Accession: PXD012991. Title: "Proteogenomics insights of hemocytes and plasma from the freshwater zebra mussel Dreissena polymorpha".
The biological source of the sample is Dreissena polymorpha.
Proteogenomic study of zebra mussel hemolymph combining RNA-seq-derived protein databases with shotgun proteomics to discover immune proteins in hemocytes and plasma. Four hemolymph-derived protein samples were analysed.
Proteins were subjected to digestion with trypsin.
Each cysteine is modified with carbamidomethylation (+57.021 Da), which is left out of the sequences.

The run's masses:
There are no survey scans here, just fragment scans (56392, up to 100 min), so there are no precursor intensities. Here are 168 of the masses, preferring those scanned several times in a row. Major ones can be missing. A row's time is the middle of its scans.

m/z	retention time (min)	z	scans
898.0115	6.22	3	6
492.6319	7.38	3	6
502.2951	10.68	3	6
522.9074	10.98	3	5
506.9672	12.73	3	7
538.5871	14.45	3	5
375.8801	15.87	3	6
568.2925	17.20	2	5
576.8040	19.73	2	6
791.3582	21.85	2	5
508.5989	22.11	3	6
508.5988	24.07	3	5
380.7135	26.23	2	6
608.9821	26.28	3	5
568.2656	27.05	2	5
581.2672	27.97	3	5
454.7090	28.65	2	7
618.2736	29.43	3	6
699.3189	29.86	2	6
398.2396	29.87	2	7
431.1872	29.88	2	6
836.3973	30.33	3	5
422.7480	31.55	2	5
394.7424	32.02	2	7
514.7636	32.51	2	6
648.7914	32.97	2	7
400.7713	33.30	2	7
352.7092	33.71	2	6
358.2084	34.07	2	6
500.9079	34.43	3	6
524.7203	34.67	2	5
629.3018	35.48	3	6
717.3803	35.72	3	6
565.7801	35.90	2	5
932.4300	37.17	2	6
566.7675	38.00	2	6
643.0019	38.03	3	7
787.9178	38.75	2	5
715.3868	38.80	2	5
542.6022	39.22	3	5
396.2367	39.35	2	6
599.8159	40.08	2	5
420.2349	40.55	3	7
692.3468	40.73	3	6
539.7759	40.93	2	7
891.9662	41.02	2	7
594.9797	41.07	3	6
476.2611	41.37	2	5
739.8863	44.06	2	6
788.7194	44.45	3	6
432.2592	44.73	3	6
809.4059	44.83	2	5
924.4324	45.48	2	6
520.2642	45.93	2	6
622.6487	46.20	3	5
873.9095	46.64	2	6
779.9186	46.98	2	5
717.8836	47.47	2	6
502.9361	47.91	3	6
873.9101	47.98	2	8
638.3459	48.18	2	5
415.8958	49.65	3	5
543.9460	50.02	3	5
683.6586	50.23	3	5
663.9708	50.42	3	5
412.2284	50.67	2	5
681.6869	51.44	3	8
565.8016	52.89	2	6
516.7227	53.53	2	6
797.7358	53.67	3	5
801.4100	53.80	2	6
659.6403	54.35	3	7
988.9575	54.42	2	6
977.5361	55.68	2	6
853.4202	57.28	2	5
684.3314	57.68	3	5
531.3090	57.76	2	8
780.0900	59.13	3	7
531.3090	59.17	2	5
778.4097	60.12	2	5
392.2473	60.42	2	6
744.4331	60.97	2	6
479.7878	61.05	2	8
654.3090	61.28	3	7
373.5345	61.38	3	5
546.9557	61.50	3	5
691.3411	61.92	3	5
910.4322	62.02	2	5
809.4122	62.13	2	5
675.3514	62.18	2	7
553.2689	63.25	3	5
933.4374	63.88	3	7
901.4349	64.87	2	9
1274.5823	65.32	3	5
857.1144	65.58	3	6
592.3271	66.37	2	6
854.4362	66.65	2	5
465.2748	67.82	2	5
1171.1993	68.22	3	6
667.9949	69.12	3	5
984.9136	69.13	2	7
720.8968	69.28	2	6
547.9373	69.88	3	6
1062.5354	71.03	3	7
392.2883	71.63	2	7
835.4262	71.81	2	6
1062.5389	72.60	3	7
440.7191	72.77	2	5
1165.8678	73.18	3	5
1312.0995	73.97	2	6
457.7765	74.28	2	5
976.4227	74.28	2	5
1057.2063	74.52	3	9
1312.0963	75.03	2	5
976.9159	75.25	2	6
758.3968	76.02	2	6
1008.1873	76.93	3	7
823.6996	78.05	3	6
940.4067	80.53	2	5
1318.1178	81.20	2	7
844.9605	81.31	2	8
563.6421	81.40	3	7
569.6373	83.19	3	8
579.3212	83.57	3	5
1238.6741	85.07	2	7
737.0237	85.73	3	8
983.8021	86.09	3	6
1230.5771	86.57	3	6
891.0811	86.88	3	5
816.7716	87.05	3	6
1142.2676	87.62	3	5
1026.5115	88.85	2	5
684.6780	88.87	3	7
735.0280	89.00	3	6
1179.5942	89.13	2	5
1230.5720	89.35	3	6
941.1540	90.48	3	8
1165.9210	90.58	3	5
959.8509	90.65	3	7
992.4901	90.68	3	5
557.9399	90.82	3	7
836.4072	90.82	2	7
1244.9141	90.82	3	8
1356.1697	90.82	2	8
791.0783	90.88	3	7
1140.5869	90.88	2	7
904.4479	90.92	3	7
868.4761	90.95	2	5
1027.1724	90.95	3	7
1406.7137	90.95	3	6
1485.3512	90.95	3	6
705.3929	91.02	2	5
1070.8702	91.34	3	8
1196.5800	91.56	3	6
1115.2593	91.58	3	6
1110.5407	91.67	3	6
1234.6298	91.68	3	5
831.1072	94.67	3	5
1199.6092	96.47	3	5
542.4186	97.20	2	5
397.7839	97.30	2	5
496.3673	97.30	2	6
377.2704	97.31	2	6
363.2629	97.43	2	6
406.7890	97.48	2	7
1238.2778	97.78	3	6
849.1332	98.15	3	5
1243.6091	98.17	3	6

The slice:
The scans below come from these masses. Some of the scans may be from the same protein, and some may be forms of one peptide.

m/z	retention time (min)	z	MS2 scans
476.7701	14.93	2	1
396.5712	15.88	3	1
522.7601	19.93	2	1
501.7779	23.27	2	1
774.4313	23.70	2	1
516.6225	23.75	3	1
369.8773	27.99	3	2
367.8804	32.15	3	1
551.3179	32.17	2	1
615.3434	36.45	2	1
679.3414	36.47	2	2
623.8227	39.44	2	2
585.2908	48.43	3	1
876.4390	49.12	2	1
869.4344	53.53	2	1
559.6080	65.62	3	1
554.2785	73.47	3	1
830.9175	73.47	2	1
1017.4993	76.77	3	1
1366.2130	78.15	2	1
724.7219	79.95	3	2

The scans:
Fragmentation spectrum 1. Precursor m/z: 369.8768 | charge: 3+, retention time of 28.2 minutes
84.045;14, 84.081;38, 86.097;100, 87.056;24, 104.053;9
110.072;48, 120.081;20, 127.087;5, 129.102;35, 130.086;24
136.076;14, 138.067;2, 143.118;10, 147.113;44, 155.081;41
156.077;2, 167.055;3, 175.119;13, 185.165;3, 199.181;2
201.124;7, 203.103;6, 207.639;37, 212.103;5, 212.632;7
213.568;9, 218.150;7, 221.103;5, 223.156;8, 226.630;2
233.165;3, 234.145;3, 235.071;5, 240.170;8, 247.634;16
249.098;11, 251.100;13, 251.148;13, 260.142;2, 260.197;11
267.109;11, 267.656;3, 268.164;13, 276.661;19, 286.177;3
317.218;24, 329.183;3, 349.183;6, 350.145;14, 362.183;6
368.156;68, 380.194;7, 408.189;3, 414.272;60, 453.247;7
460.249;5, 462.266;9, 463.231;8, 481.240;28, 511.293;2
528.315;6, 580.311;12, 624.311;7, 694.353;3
Peptide: TEHLVNPGIK [0.99]
Explained peaks:
- 84.05: immonium E-18
- 84.08: immonium K-17
- 86.10: immonium L/I
- 87.06: immonium N
- 110.07: immonium H
- 127.09: internal PG-28
- 129.10: y1-18
- 130.09: y1-17
- 147.11: y1
- 155.08: internal PG
- 203.10: a2
- 207.64: y4^2
- 212.10: internal NP
- 249.10: internal EH-18
- 260.20: y2
- 267.11: internal EH
- 268.16: internal PGI
- 317.22: y3
- 350.15: b3-18
- 362.18: internal EHL-18
- 368.16: b3
- 380.19: internal EHL
- 414.27: y4
- 453.25: a4
- 463.23: b4-18
- 481.24: b4
- 511.29: y5-17
- 528.32: y5
- 580.31: b5
- 694.35: b6

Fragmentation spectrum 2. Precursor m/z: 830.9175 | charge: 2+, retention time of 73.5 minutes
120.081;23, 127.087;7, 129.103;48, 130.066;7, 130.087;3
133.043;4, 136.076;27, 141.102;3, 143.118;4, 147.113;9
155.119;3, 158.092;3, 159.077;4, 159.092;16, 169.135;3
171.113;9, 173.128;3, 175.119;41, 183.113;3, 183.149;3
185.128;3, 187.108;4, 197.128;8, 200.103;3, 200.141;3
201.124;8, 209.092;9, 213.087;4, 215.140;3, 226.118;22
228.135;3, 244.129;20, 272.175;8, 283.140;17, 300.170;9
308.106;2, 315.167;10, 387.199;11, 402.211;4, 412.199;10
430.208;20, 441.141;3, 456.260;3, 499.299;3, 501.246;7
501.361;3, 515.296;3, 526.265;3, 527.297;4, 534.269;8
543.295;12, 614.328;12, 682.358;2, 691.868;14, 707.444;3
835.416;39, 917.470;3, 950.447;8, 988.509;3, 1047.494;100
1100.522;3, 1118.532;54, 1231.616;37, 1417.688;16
Peptide: DKWLAPDGMIFPDR [0.90]
Explained peaks:
- 120.08: immonium F
- 158.09: y1-17
- 159.09: immonium W
- 175.12: y1
- 185.13: internal LA
- 213.09: internal PD
- 226.12: b2-18
- 244.13: b2
- 272.18: internal WL-28
- 300.17: internal WL
- 387.20: y3
- 402.21: a3
- 412.20: b3-18
- 430.21: b3
- 515.30: a4
- 526.27: b4-17
- 534.27: y4
- 543.30: b4
- 614.33: b5
- 835.42: y7
- 950.45: y8
- 1047.49: y9
- 1100.52: y10-18
- 1118.53: y10
- 1231.62: y11
- 1417.69: y12

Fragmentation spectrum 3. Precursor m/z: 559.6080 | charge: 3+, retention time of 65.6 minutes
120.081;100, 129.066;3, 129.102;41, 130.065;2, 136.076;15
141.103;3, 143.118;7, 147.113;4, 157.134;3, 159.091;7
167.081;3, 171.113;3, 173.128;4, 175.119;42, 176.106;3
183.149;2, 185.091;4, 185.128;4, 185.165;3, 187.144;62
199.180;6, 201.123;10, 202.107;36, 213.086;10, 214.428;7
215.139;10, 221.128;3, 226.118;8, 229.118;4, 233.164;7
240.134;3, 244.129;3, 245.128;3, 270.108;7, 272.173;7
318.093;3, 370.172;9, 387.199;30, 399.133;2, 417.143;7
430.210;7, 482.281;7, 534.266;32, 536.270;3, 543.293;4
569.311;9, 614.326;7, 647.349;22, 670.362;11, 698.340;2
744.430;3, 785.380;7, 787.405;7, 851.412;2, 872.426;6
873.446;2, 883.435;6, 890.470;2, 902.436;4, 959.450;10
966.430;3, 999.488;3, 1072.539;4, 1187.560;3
Against scan 2, this peptide measures about 15.98 Da heavier. The peaks in common include scan 2's b2, b3, b4, b5, y1, y3 and y4. Shifted by that mass: that scan's y7 to 851.41, y8 to 966.43.
Peptide: DKWLAPDGM(ox)IFPDR [0.99]
Explained peaks:
- 120.08: immonium F
- 157.13: internal LA-28
- 159.09: immonium W
- 175.12: y1
- 185.09: internal PD-28
- 185.13: internal LA
- 213.09: internal PD
- 226.12: b2-18
- 244.13: b2
- 245.13: internal FP
- 270.11: internal PDG
- 370.17: y3-17
- 387.20: y3
- 417.14: internal PDGM(ox)
- 430.21: b3
- 534.27: y4
- 543.29: b4
- 614.33: b5
- 647.35: y5
- 787.41: y7-64
- 851.41: y7
- 883.44: b8
- 902.44: y8-64
- 966.43: y8
- 999.49: y9-64

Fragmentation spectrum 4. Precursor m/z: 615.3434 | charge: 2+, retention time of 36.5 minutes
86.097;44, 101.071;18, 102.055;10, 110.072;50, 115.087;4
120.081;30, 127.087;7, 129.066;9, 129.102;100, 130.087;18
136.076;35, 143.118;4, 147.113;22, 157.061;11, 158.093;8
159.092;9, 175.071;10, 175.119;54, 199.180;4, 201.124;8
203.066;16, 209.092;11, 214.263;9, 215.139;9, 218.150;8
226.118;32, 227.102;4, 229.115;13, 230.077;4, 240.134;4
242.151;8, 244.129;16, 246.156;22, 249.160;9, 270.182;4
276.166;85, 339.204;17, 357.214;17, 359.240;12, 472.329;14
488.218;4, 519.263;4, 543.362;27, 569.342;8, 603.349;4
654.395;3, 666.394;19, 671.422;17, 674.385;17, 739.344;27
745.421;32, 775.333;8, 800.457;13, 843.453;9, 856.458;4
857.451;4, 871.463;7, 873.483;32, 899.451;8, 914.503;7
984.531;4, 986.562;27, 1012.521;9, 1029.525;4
Peptide: DKLQAAVIDTR [0.99]
Explained peaks:
- 86.10: immonium L/I
- 101.07: immonium Q
- 158.09: y1-17
- 175.12: y1
- 226.12: b2-18
- 227.10: b2-17
- 242.15: internal AAV
- 244.13: b2
- 276.17: y2
- 339.20: b3-18
- 357.21: b3
- 603.35: y5
- 674.39: y6
- 745.42: y7
- 856.46: y8-17
- 873.48: y8
- 986.56: y9

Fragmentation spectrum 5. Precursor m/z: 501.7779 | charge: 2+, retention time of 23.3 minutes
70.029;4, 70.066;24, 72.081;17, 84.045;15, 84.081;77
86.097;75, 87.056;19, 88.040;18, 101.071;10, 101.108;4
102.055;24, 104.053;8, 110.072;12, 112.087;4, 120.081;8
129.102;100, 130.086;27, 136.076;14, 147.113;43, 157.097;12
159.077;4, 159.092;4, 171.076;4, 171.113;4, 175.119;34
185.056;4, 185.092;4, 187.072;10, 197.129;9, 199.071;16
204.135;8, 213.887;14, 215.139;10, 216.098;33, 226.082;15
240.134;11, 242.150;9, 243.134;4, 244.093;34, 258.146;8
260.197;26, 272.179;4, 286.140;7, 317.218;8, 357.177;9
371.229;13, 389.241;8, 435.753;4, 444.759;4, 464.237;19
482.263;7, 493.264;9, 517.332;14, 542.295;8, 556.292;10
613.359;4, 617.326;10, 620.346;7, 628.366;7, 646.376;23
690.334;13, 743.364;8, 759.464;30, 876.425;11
Peptide: NEIEKELK [0.99]
Explained peaks:
- 84.05: immonium E-18
- 84.08: immonium K-17
- 86.10: immonium L/I
- 87.06: a1
- 101.11: immonium K
- 102.06: immonium E
- 129.10: y1-18
- 130.09: y1-17
- 147.11: y1
- 216.10: a2
- 226.08: b2-18
- 244.09: b2
- 260.20: y2
- 357.18: b3
- 371.23: y3-18
- 389.24: y3
- 435.75: y7-18^2
- 444.76: y7^2
- 493.26: precursor-17^2
- 517.33: y4
- 628.37: y5-18
- 646.38: y5
- 743.36: b6
- 759.46: y6

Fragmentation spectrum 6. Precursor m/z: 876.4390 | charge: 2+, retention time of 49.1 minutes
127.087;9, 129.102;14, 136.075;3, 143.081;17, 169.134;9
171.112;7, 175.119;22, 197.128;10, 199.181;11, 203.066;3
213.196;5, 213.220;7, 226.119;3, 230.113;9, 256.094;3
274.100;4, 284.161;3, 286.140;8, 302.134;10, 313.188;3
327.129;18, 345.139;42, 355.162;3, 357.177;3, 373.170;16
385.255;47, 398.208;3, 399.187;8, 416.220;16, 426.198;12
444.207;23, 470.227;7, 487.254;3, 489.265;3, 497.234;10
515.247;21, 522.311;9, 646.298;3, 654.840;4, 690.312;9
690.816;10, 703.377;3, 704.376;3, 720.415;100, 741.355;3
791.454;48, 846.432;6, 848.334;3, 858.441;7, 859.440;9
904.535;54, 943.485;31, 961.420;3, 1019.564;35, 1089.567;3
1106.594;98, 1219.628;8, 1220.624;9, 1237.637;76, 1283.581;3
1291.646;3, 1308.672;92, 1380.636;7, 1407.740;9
Peptide: AASDVAMSDLAPTHPIR [0.99]
Explained peaks:
- 143.08: b2
- 171.11: internal VA
- 175.12: y1
- 203.07: internal SD
- 230.11: b3
- 286.14: internal DVA
- 302.13: internal SDV
- 327.13: b4-18
- 345.14: b4
- 373.17: internal ASDV
- 385.26: y3
- 426.20: b5-18
- 444.21: b5
- 487.25: a6
- 497.23: b6-18
- 515.25: b6
- 522.31: y4
- 654.84: y12^2
- 704.38: y13^2
- 720.42: y6
- 791.45: y7
- 904.54: y8
- 961.42: b10
- 1019.56: y9
- 1089.57: y10-17
- 1106.59: y10
- 1219.63: y11-18
- 1220.62: y11-18 iso1
- 1237.64: y11
- 1291.65: y12-17
- 1308.67: y12
- 1407.74: y13

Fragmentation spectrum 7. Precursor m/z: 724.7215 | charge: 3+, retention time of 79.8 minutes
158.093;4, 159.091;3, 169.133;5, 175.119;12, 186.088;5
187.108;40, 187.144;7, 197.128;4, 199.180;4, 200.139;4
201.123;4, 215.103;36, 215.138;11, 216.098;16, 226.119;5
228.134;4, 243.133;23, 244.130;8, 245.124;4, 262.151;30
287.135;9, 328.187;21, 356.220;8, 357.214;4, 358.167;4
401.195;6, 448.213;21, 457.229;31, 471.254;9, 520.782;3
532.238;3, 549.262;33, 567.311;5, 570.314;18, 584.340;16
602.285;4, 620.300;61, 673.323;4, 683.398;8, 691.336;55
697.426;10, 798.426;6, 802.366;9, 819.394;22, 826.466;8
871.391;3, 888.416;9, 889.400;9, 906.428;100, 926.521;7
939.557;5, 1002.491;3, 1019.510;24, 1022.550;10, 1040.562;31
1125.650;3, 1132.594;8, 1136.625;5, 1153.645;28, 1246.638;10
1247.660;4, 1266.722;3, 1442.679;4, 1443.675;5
Peptide: DVLEILDKNLISQAATGESR [0.99]
Explained peaks:
- 158.09: y1-17
- 175.12: y1
- 187.11: a2
- 200.14: internal NL-28
- 201.12: internal IS
- 215.10: b2
- 215.14: internal LE-28
- 216.10: y4-17^2
- 228.13: internal NL
- 243.13: internal LE
- 244.13: internal DK
- 245.12: y2-17
- 262.15: y2
- 287.14: internal SQA
- 328.19: b3
- 356.22: internal LEI
- 357.21: internal LDK
- 401.20: y8-18^2
- 448.21: y4
- 457.23: b4
- 471.25: internal LDKN
- 520.78: b9^2
- 532.24: y5-17
- 549.26: y5
- 570.31: b5
- 602.29: y6-18
- 620.30: y6
- 673.32: y7-18
- 683.40: b6
- 691.34: y7
- 798.43: b7
- 802.37: y8-17
- 819.39: y8
- 888.42: y9-18
- 889.40: y9-17
- 906.43: y9
- 926.52: b8
- 1002.49: y10-17
- 1019.51: y10
- 1022.55: b9-18
- 1040.56: b9
- 1125.65: a10
- 1132.59: y11
- 1136.63: b10-17
- 1153.65: b10
- 1246.64: y12
- 1266.72: b11

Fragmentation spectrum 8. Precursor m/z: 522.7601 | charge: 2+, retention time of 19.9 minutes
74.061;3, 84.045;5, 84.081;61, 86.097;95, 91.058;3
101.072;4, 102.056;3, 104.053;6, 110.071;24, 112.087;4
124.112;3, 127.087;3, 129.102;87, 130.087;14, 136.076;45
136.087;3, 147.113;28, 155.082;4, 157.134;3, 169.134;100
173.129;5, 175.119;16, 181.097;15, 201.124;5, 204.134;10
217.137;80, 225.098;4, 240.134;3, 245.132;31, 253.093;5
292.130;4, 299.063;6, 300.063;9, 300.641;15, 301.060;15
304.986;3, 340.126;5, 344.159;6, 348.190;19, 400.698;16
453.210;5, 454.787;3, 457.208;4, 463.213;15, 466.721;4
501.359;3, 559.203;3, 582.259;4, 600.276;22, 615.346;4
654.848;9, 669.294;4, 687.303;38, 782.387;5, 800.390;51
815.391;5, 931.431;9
Peptide: LMLSHDGSGK [0.99]
Explained peaks:
- 84.08: immonium K-17
- 86.10: immonium L/I
- 104.05: immonium M
- 110.07: immonium H
- 129.10: y1-18
- 130.09: y1-17
- 147.11: y1
- 173.13: internal LS-28
- 201.12: internal LS
- 204.13: y2
- 217.14: a2
- 225.10: internal SH
- 245.13: b2
- 253.09: internal HD
- 292.13: y6-17^2
- 300.64: y6^2
- 340.13: internal SHD
- 344.16: y7^2
- 348.19: y4
- 400.70: y8^2
- 453.21: internal LSHD
- 463.21: y5
- 582.26: y6-18
- 600.28: y6
- 669.29: y7-18
- 687.30: y7
- 782.39: y8-18
- 800.39: y8
- 931.43: y9

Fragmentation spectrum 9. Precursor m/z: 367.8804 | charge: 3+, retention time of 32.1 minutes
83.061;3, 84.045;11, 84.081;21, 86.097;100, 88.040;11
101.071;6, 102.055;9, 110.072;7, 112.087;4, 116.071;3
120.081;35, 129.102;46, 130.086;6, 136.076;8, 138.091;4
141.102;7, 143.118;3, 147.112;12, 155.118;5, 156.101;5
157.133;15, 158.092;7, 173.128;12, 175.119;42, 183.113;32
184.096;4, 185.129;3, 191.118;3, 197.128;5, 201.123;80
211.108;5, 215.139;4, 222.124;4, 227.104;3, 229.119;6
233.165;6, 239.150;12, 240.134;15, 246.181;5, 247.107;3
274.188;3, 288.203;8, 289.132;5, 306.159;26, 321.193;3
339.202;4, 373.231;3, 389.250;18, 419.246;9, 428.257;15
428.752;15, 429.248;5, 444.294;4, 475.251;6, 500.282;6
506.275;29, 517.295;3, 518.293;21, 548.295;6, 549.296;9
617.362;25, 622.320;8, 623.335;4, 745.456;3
Peptide: DLQKVETIR [0.99]
Explained peaks:
- 84.05: immonium E-18
- 84.08: immonium K-17
- 86.10: immonium L/I
- 88.04: a1
- 101.07: immonium Q
- 102.06: immonium E
- 112.09: immonium R-17
- 158.09: y1-17
- 175.12: y1
- 197.13: internal TI-18
- 201.12: a2
- 211.11: b2-18
- 215.14: internal TI
- 229.12: b2
- 288.20: y2
- 373.23: y6^2
- 389.25: y3
- 428.26: y7-18^2
- 428.75: y7-17^2
- 500.28: y4-18
- 518.29: y4
- 617.36: y5
- 745.46: y6

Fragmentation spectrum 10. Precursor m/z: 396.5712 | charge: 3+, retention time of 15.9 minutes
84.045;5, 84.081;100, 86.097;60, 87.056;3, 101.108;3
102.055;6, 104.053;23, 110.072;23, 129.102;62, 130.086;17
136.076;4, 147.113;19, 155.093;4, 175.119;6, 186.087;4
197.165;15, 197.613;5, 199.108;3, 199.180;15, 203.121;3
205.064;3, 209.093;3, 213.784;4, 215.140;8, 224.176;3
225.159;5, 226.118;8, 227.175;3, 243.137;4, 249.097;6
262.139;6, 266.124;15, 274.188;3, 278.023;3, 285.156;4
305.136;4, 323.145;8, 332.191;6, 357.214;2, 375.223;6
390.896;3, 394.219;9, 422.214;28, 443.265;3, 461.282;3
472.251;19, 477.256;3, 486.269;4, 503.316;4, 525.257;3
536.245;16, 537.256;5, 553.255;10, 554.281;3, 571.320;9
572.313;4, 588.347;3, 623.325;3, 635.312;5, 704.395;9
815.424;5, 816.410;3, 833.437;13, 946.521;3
Peptide: KIIESNKLDK [0.99]
Explained peaks:
- 84.05: immonium E-18
- 84.08: immonium K-17
- 86.10: immonium L/I
- 87.06: immonium N
- 101.11: a1
- 102.06: immonium E
- 129.10: y1-18
- 130.09: y1-17
- 147.11: y1
- 224.18: b2-18
- 225.16: b2-17
- 262.14: y2
- 357.21: y3-18
- 375.22: y3
- 390.90: precursor-17^3
- 503.32: y4
- 704.40: y6
- 815.42: y7-18
- 816.41: y7-17
- 833.44: y7
- 946.52: y8

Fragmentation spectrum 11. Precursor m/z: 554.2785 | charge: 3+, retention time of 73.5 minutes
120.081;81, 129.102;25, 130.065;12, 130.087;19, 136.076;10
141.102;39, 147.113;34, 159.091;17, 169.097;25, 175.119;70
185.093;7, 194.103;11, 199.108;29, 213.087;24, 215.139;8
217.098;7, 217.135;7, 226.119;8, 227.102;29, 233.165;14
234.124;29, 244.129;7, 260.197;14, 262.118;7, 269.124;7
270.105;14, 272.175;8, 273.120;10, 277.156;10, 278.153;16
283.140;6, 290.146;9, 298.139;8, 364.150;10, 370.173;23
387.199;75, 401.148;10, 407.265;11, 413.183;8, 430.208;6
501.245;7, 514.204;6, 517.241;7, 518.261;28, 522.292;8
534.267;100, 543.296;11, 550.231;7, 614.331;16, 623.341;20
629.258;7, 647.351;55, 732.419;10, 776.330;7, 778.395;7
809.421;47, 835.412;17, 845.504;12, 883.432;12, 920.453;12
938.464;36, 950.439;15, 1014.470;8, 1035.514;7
Same neutral mass as scan 2, in a different charge state and at about the same time. Recurring here: that scan's b3, b4, b5, y1, y3, y4, y7 and y8.
Peptide: DKWLAPDGMIFPDR [0.98]
Explained peaks:
- 120.08: immonium F
- 141.10: internal AP-28
- 159.09: immonium W
- 169.10: internal AP
- 175.12: y1
- 185.09: internal PD-28
- 194.10: y3^2
- 213.09: internal PD
- 226.12: b2-18
- 227.10: b2-17
- 244.13: b2
- 273.12: y2-17
- 290.15: y2
- 370.17: y3-17
- 387.20: y3
- 401.15: internal PDGM
- 413.18: b3-17
- 430.21: b3
- 517.24: y4-17
- 534.27: y4
- 543.30: b4
- 614.33: b5
- 647.35: y5
- 778.40: y6
- 835.41: y7
- 883.43: b8
- 950.44: y8
- 1014.47: b9

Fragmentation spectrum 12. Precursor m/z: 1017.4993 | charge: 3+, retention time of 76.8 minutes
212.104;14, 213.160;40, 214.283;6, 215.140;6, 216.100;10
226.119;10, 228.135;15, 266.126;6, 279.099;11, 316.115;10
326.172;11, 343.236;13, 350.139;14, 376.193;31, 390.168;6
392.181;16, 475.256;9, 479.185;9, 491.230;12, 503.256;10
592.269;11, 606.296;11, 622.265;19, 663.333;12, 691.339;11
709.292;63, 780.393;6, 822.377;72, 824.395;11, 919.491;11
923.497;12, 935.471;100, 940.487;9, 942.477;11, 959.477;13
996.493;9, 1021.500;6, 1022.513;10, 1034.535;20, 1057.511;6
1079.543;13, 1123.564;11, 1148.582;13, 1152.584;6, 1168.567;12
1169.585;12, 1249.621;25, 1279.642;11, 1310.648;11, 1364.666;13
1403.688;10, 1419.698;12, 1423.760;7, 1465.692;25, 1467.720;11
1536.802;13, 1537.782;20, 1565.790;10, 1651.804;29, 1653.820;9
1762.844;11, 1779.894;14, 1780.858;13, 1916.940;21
Peptide: no peptide assigned

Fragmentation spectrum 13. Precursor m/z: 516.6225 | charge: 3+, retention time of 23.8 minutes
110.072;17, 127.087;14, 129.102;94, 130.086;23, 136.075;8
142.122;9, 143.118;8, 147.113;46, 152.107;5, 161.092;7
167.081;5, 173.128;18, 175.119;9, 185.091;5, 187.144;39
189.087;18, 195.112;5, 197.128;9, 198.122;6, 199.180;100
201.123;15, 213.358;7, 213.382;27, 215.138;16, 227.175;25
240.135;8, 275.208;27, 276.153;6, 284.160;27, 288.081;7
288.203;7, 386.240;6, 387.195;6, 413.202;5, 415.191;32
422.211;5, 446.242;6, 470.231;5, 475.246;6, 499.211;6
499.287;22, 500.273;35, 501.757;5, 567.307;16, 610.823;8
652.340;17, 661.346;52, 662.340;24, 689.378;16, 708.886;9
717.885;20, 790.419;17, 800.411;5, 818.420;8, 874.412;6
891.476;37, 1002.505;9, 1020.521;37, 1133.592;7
Peptide: ILTSIETKEEEKK [0.99]
Explained peaks:
- 129.10: y1-18
- 130.09: y1-17
- 147.11: y1
- 161.09: internal TS-28
- 173.13: internal SI-28
- 187.14: internal LT-28
- 189.09: internal TS
- 197.13: internal LT-18
- 199.18: a2
- 201.12: internal SI
- 215.14: internal LT
- 227.18: b2
- 275.21: y2
- 386.24: y3-18
- 446.24: y7^2
- 501.76: y8-18^2
- 567.31: y9^2
- 610.82: y10^2
- 652.34: y11-18^2
- 661.35: y11^2
- 662.34: y5
- 708.89: y12-18^2
- 717.89: y12^2
- 891.48: y7
- 1002.51: y8-18
- 1020.52: y8

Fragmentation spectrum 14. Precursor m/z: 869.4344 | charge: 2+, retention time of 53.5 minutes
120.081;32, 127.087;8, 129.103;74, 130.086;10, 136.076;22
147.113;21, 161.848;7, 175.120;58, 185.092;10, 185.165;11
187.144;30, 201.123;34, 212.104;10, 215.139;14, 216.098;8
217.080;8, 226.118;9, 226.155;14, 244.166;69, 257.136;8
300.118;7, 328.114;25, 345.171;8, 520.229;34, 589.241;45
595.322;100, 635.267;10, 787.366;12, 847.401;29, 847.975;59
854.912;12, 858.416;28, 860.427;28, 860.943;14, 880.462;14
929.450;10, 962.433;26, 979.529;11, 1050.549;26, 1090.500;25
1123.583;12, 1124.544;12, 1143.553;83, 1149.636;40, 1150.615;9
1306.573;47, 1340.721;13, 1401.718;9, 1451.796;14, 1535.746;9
Peptide: MGREDVAVAVDGSLYR [0.99]
Explained peaks:
- 136.08: immonium Y
- 175.12: y1
- 345.17: b3
- 589.24: b5
- 595.32: y5
- 858.42: b8
- 860.43: precursor-18^2
- 880.46: y8
- 929.45: b9
- 979.53: y9
- 1050.55: y10
- 1143.55: b11
- 1149.64: y11

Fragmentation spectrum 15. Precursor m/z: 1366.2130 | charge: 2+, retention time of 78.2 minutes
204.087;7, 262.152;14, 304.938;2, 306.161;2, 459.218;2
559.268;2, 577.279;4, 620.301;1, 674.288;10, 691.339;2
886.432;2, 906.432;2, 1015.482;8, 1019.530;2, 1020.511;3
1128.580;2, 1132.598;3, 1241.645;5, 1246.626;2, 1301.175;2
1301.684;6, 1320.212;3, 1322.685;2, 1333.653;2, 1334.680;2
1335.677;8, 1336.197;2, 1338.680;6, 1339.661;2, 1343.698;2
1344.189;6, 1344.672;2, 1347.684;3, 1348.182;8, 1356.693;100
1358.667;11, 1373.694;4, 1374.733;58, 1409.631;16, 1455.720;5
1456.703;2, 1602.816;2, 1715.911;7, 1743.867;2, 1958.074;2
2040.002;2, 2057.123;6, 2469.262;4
Peptide: EICRDVLEILDKNLISQAATGESR isolated at M+1 [0.99]
Explained peaks:
- 262.15: y2
- 559.27: b4
- 620.30: y6
- 674.29: b5
- 691.34: y7
- 886.43: b7
- 906.43: y9
- 1015.48: b8
- 1019.53: y10
- 1128.58: b9
- 1132.60: y11
- 1241.65: b10
- 1246.63: y12
- 1301.18: y23^2
- 1301.68: y23^2 iso1
- 1338.68: b11-18
- 1339.66: b11-17
- 1356.69: b11
- 1374.73: y13
- 1602.82: y15
- 1715.91: y16
- 1958.07: y18
- 2057.12: y19
- 2469.26: b22

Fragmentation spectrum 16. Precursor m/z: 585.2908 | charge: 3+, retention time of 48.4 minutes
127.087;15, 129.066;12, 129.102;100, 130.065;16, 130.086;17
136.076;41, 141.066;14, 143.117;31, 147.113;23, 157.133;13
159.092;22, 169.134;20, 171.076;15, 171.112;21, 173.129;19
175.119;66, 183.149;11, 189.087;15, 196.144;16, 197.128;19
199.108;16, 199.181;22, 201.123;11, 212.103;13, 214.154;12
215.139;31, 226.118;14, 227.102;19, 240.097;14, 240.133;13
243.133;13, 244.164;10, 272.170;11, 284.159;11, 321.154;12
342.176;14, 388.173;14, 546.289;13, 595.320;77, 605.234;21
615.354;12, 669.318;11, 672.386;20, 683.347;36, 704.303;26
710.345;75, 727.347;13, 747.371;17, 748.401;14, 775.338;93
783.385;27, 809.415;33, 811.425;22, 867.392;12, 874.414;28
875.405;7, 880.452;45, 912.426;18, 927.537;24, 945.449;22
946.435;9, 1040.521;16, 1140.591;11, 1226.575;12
Against scan 14, the neutral mass is about 16.00 Da heavier. The peaks in common include scan 14's y1, y5 and y8. Moved by the same mass: scan 14's b5 to 605.23, b8 to 874.41, b9 to 945.45.
Peptide: M(ox)GREDVAVAVDGSLYR [0.99]
Explained peaks:
- 136.08: immonium Y
- 141.07: b2-64
- 175.12: y1
- 321.15: y2-17
- 388.17: b7^2
- 595.32: y5
- 605.23: b5
- 704.30: b6
- 710.35: y6
- 775.34: b7
- 809.42: y7
- 874.41: b8
- 880.45: y8
- 945.45: b9
Further peaks fit a co-eluting peptide: STLPEADKEYNSIMR, 3+, precursor 585.29. Ions: b2 189.09, y6 783.39, y7 912.43, y8 1040.52, y10 1226.58

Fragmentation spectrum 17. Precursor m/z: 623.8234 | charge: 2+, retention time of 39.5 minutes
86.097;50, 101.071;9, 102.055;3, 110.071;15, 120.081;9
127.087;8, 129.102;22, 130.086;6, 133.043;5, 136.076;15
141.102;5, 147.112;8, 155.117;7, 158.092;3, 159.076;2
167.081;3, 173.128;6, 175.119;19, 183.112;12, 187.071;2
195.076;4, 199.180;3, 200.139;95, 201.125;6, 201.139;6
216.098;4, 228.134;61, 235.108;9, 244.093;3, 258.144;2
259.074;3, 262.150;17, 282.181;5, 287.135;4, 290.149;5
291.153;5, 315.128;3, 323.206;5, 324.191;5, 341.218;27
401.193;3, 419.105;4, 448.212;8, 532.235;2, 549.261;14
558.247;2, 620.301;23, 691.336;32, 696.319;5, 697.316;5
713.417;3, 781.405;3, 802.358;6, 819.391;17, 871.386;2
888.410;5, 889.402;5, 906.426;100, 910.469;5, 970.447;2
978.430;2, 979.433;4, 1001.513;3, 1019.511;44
Relative to scan 7, the neutral mass is about 925.51 Da lighter. The peaks in common include that scan's y2, y4, y5, y6, y7, y8, y9 and y10. Moved by the same mass: that scan's b10 to 228.13 (b2 here), b11 to 341.22 (b3 here).
Peptide: NLISQAATGESR [0.99]
Explained peaks:
- 86.10: immonium L/I
- 101.07: immonium Q
- 102.06: immonium E
- 158.09: y1-17
- 159.08: internal TG
- 173.13: internal IS-28
- 175.12: y1
- 183.11: internal IS-18
- 187.07: internal GE
- 200.14: a2
- 201.13: internal IS
- 216.10: internal SQ
- 228.13: b2
- 262.15: y2
- 287.14: internal SQA
- 323.21: b3-18
- 324.19: b3-17
- 341.22: b3
- 401.19: y8-18^2
- 448.21: y4
- 532.24: y5-17
- 549.26: y5
- 620.30: y6
- 691.34: y7
- 819.39: y8
- 888.41: y9-18
- 889.40: y9-17
- 906.43: y9
- 1019.51: y10

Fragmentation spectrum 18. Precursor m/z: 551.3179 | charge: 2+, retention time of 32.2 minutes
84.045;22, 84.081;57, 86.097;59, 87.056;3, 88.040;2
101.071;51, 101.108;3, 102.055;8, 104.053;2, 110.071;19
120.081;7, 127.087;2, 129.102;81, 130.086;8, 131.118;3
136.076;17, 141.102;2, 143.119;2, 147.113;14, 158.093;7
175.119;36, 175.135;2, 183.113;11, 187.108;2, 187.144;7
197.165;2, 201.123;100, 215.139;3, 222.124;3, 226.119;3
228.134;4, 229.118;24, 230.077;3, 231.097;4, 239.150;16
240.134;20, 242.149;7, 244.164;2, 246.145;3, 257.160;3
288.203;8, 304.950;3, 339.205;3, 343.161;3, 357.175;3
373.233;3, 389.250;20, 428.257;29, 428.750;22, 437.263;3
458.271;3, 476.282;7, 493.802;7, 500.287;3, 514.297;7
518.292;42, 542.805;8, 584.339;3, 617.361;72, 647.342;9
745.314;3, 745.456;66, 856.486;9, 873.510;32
Same neutral mass as scan 9, in a different charge state and at about the same time. Shared peaks include that scan's b2, y1, y2, y3, y4, y5, y6 and y6^2.
Peptide: DLQKVETIR [0.99]
Explained peaks:
- 84.05: immonium E-18
- 84.08: immonium K-17
- 86.10: immonium L/I
- 88.04: a1
- 101.07: immonium Q
- 101.11: immonium K
- 102.06: immonium E
- 158.09: y1-17
- 175.12: y1
- 187.14: internal TI-28
- 201.12: a2
- 215.14: internal TI
- 229.12: b2
- 231.10: internal ET
- 242.15: internal LQ
- 257.16: internal QK
- 288.20: y2
- 357.18: b3
- 373.23: y6^2
- 389.25: y3
- 428.26: y7-18^2
- 428.75: y7-17^2
- 437.26: y7^2
- 493.80: y8^2
- 500.29: y4-18
- 518.29: y4
- 542.81: precursor-17^2
- 584.34: b5
- 617.36: y5
- 745.46: y6
- 856.49: y7-17
- 873.51: y7

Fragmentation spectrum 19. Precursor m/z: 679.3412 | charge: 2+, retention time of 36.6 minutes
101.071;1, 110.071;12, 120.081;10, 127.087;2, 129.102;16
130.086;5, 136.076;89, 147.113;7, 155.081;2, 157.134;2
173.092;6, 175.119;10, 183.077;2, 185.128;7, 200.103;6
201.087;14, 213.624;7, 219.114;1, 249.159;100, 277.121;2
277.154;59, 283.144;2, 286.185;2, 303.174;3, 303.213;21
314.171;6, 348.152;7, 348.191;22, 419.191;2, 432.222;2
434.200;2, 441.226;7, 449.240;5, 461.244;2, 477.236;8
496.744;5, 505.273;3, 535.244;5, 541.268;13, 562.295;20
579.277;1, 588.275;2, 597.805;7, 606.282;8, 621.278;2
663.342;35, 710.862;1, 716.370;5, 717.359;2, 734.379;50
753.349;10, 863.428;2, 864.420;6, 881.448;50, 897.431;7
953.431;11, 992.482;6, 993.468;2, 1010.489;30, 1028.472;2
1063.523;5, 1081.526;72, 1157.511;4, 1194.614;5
Peptide: YLAEFATGSDRK [0.99]
Explained peaks:
- 120.08: immonium F
- 129.10: y1-18
- 130.09: y1-17
- 136.08: immonium Y
- 147.11: y1
- 155.08: internal AT-18
- 157.13: internal LA-28
- 173.09: internal AT
- 183.08: internal AE-18
- 185.13: internal LA
- 201.09: internal AE
- 219.11: internal FA
- 249.16: a2
- 277.15: b2
- 286.19: y2-17
- 303.21: y2
- 314.17: internal LAE
- 348.15: internal AEF
- 348.19: b3
- 419.19: internal AEFA
- 432.22: y8-18^2
- 441.23: y8^2
- 449.24: a4
- 477.24: b4
- 496.74: y9-18^2
- 505.27: y4
- 541.27: y10^2
- 562.30: y5
- 597.81: y11^2
- 606.28: b11^2
- 663.34: y6
- 716.37: y7-18
- 717.36: y7-17
- 734.38: y7
- 863.43: y8-18
- 864.42: y8-17
- 881.45: y8
- 992.48: y9-18
- 993.47: y9-17
- 1010.49: y9
- 1063.52: y10-18
- 1081.53: y10
- 1194.61: y11

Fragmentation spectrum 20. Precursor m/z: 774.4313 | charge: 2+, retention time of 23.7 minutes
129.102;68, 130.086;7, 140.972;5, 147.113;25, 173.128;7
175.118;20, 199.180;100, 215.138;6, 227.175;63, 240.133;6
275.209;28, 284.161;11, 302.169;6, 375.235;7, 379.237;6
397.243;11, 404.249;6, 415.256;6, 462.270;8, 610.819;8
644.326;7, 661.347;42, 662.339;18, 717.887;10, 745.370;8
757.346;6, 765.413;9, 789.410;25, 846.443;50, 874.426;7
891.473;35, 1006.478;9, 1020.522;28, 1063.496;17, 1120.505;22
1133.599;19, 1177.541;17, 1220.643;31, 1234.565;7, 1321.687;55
Same neutral mass as scan 13, in a different charge state and at about the same time. The peaks in common include scan 13's y1, y2, y5, y7, y8, y10^2, y11^2 and y12^2.
Peptide: ILTSIETKEEEKK [0.99]
Explained peaks:
- 129.10: y1-18
- 130.09: y1-17
- 147.11: y1
- 199.18: a2
- 215.14: internal LT
- 227.18: b2
- 275.21: y2
- 284.16: internal LTS-18
- 302.17: internal LTS
- 397.24: b4-18
- 404.25: y3
- 415.26: b4
- 610.82: y10^2
- 644.33: y5-18
- 661.35: y11^2
- 662.34: y5
- 717.89: y12^2
- 891.47: y7
- 1020.52: y8
- 1133.60: y9
- 1220.64: y10
- 1321.69: y11

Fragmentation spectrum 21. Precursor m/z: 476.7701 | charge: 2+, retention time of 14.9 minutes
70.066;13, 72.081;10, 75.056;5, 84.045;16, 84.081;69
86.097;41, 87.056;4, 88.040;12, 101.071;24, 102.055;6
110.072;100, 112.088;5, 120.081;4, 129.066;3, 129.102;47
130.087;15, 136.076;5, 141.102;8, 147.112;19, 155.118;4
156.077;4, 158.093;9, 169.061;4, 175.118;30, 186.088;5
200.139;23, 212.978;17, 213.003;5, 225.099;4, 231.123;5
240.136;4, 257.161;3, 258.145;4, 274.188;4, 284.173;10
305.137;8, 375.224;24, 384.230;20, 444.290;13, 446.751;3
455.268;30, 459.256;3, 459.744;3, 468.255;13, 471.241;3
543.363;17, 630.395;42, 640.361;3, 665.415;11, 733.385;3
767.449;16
Peptide: GQHSVAVVR [0.99]
Explained peaks:
- 72.08: immonium V
- 84.05: immonium Q-17
- 101.07: immonium Q
- 110.07: immonium H
- 112.09: immonium R-17
- 158.09: a2
- 169.06: b2-17
- 175.12: y1
- 186.09: b2
- 225.10: internal HS
- 240.14: internal SVA-18
- 257.16: y2-17
- 258.15: internal SVA
- 274.19: y2
- 305.14: b3-18
- 375.22: y7-18^2
- 384.23: y7^2
- 444.29: y4
- 468.26: precursor-17^2
- 543.36: y5
- 630.40: y6
- 767.45: y7

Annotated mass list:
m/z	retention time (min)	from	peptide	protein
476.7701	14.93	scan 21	GQHSVAVVR	Uncharacterized protein (A0A9D4ENS5)
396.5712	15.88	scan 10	KIIESNKLDK	type I protein arginine methyltransferase (A0A9D4MKI6)
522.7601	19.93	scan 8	LMLSHDGSGK	Phosphotransferase (A0A9D3YYE7)
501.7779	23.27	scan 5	NEIEKELK	14-3-3 protein epsilon (A0A9D4NB14)
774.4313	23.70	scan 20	ILTSIETKEEEKK	14-3-3 protein epsilon (A0A9D4NB14)
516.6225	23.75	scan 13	ILTSIETKEEEKK	14-3-3 protein epsilon (A0A9D4NB14)
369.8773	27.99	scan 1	TEHLVNPGIK	Phosphotransferase (A0A9D3YYE7)
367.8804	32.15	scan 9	DLQKVETIR	14-3-3 protein epsilon (A0A9D4NB14)
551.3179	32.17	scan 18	DLQKVETIR	14-3-3 protein epsilon (A0A9D4NB14)
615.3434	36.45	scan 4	DKLQAAVIDTR	Uncharacterized protein (A0A9D4ENS5)
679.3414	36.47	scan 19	YLAEFATGSDRK	14-3-3 protein epsilon (A0A9D4NB14)
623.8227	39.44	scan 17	NLISQAATGESR	14-3-3 protein epsilon (A0A9D4NB14)
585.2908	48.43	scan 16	M(ox)GREDVAVAVDGSLYR	Phosphotransferase (A0A9D3YYE7)
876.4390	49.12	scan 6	AASDVAMSDLAPTHPIR	14-3-3 protein epsilon (A0A9D4NB14)
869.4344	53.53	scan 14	MGREDVAVAVDGSLYR	Phosphotransferase (A0A9D3YYE7)
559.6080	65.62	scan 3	DKWLAPDGM(ox)IFPDR	type I protein arginine methyltransferase (A0A9D4MKI6)
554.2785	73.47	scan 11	DKWLAPDGMIFPDR	type I protein arginine methyltransferase (A0A9D4MKI6)
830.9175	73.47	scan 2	DKWLAPDGMIFPDR	type I protein arginine methyltransferase (A0A9D4MKI6)
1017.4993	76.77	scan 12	no label	-
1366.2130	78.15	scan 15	EICRDVLEILDKNLISQAATGESR isolated at M+1	14-3-3 protein epsilon (A0A9D4NB14)
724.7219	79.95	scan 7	DVLEILDKNLISQAATGESR	14-3-3 protein epsilon (A0A9D4NB14)

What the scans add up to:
- Scans 1, 8, 14 and 16: 3 peptides of Phosphotransferase (DPMN_066706, A0A9D3YYE7). These scans cover residues 1-16, 29-38 and 41-50 of its 84 residues.
- Scans 2, 3, 10 and 11: 2 peptides of type I protein arginine methyltransferase (DPMN_001207, A0A9D4MKI6). These scans cover residues 105-114 and 161-174 of its 272 residues.
- Scans 4 and 21: 2 peptides of Uncharacterized protein (DPMN_159702, A0A9D4ENS5). These scans cover residues 136-146 and 321-329 of its 381 residues.
- Scans 5, 6, 7, 9, 13, 15, 17, 18, 19 and 20: 8 peptides of 14-3-3 protein epsilon (DPMN_015430, A0A9D4NB14). These scans cover residues 62-83, 87-118, 131-142 and 154-170 of its 233 residues.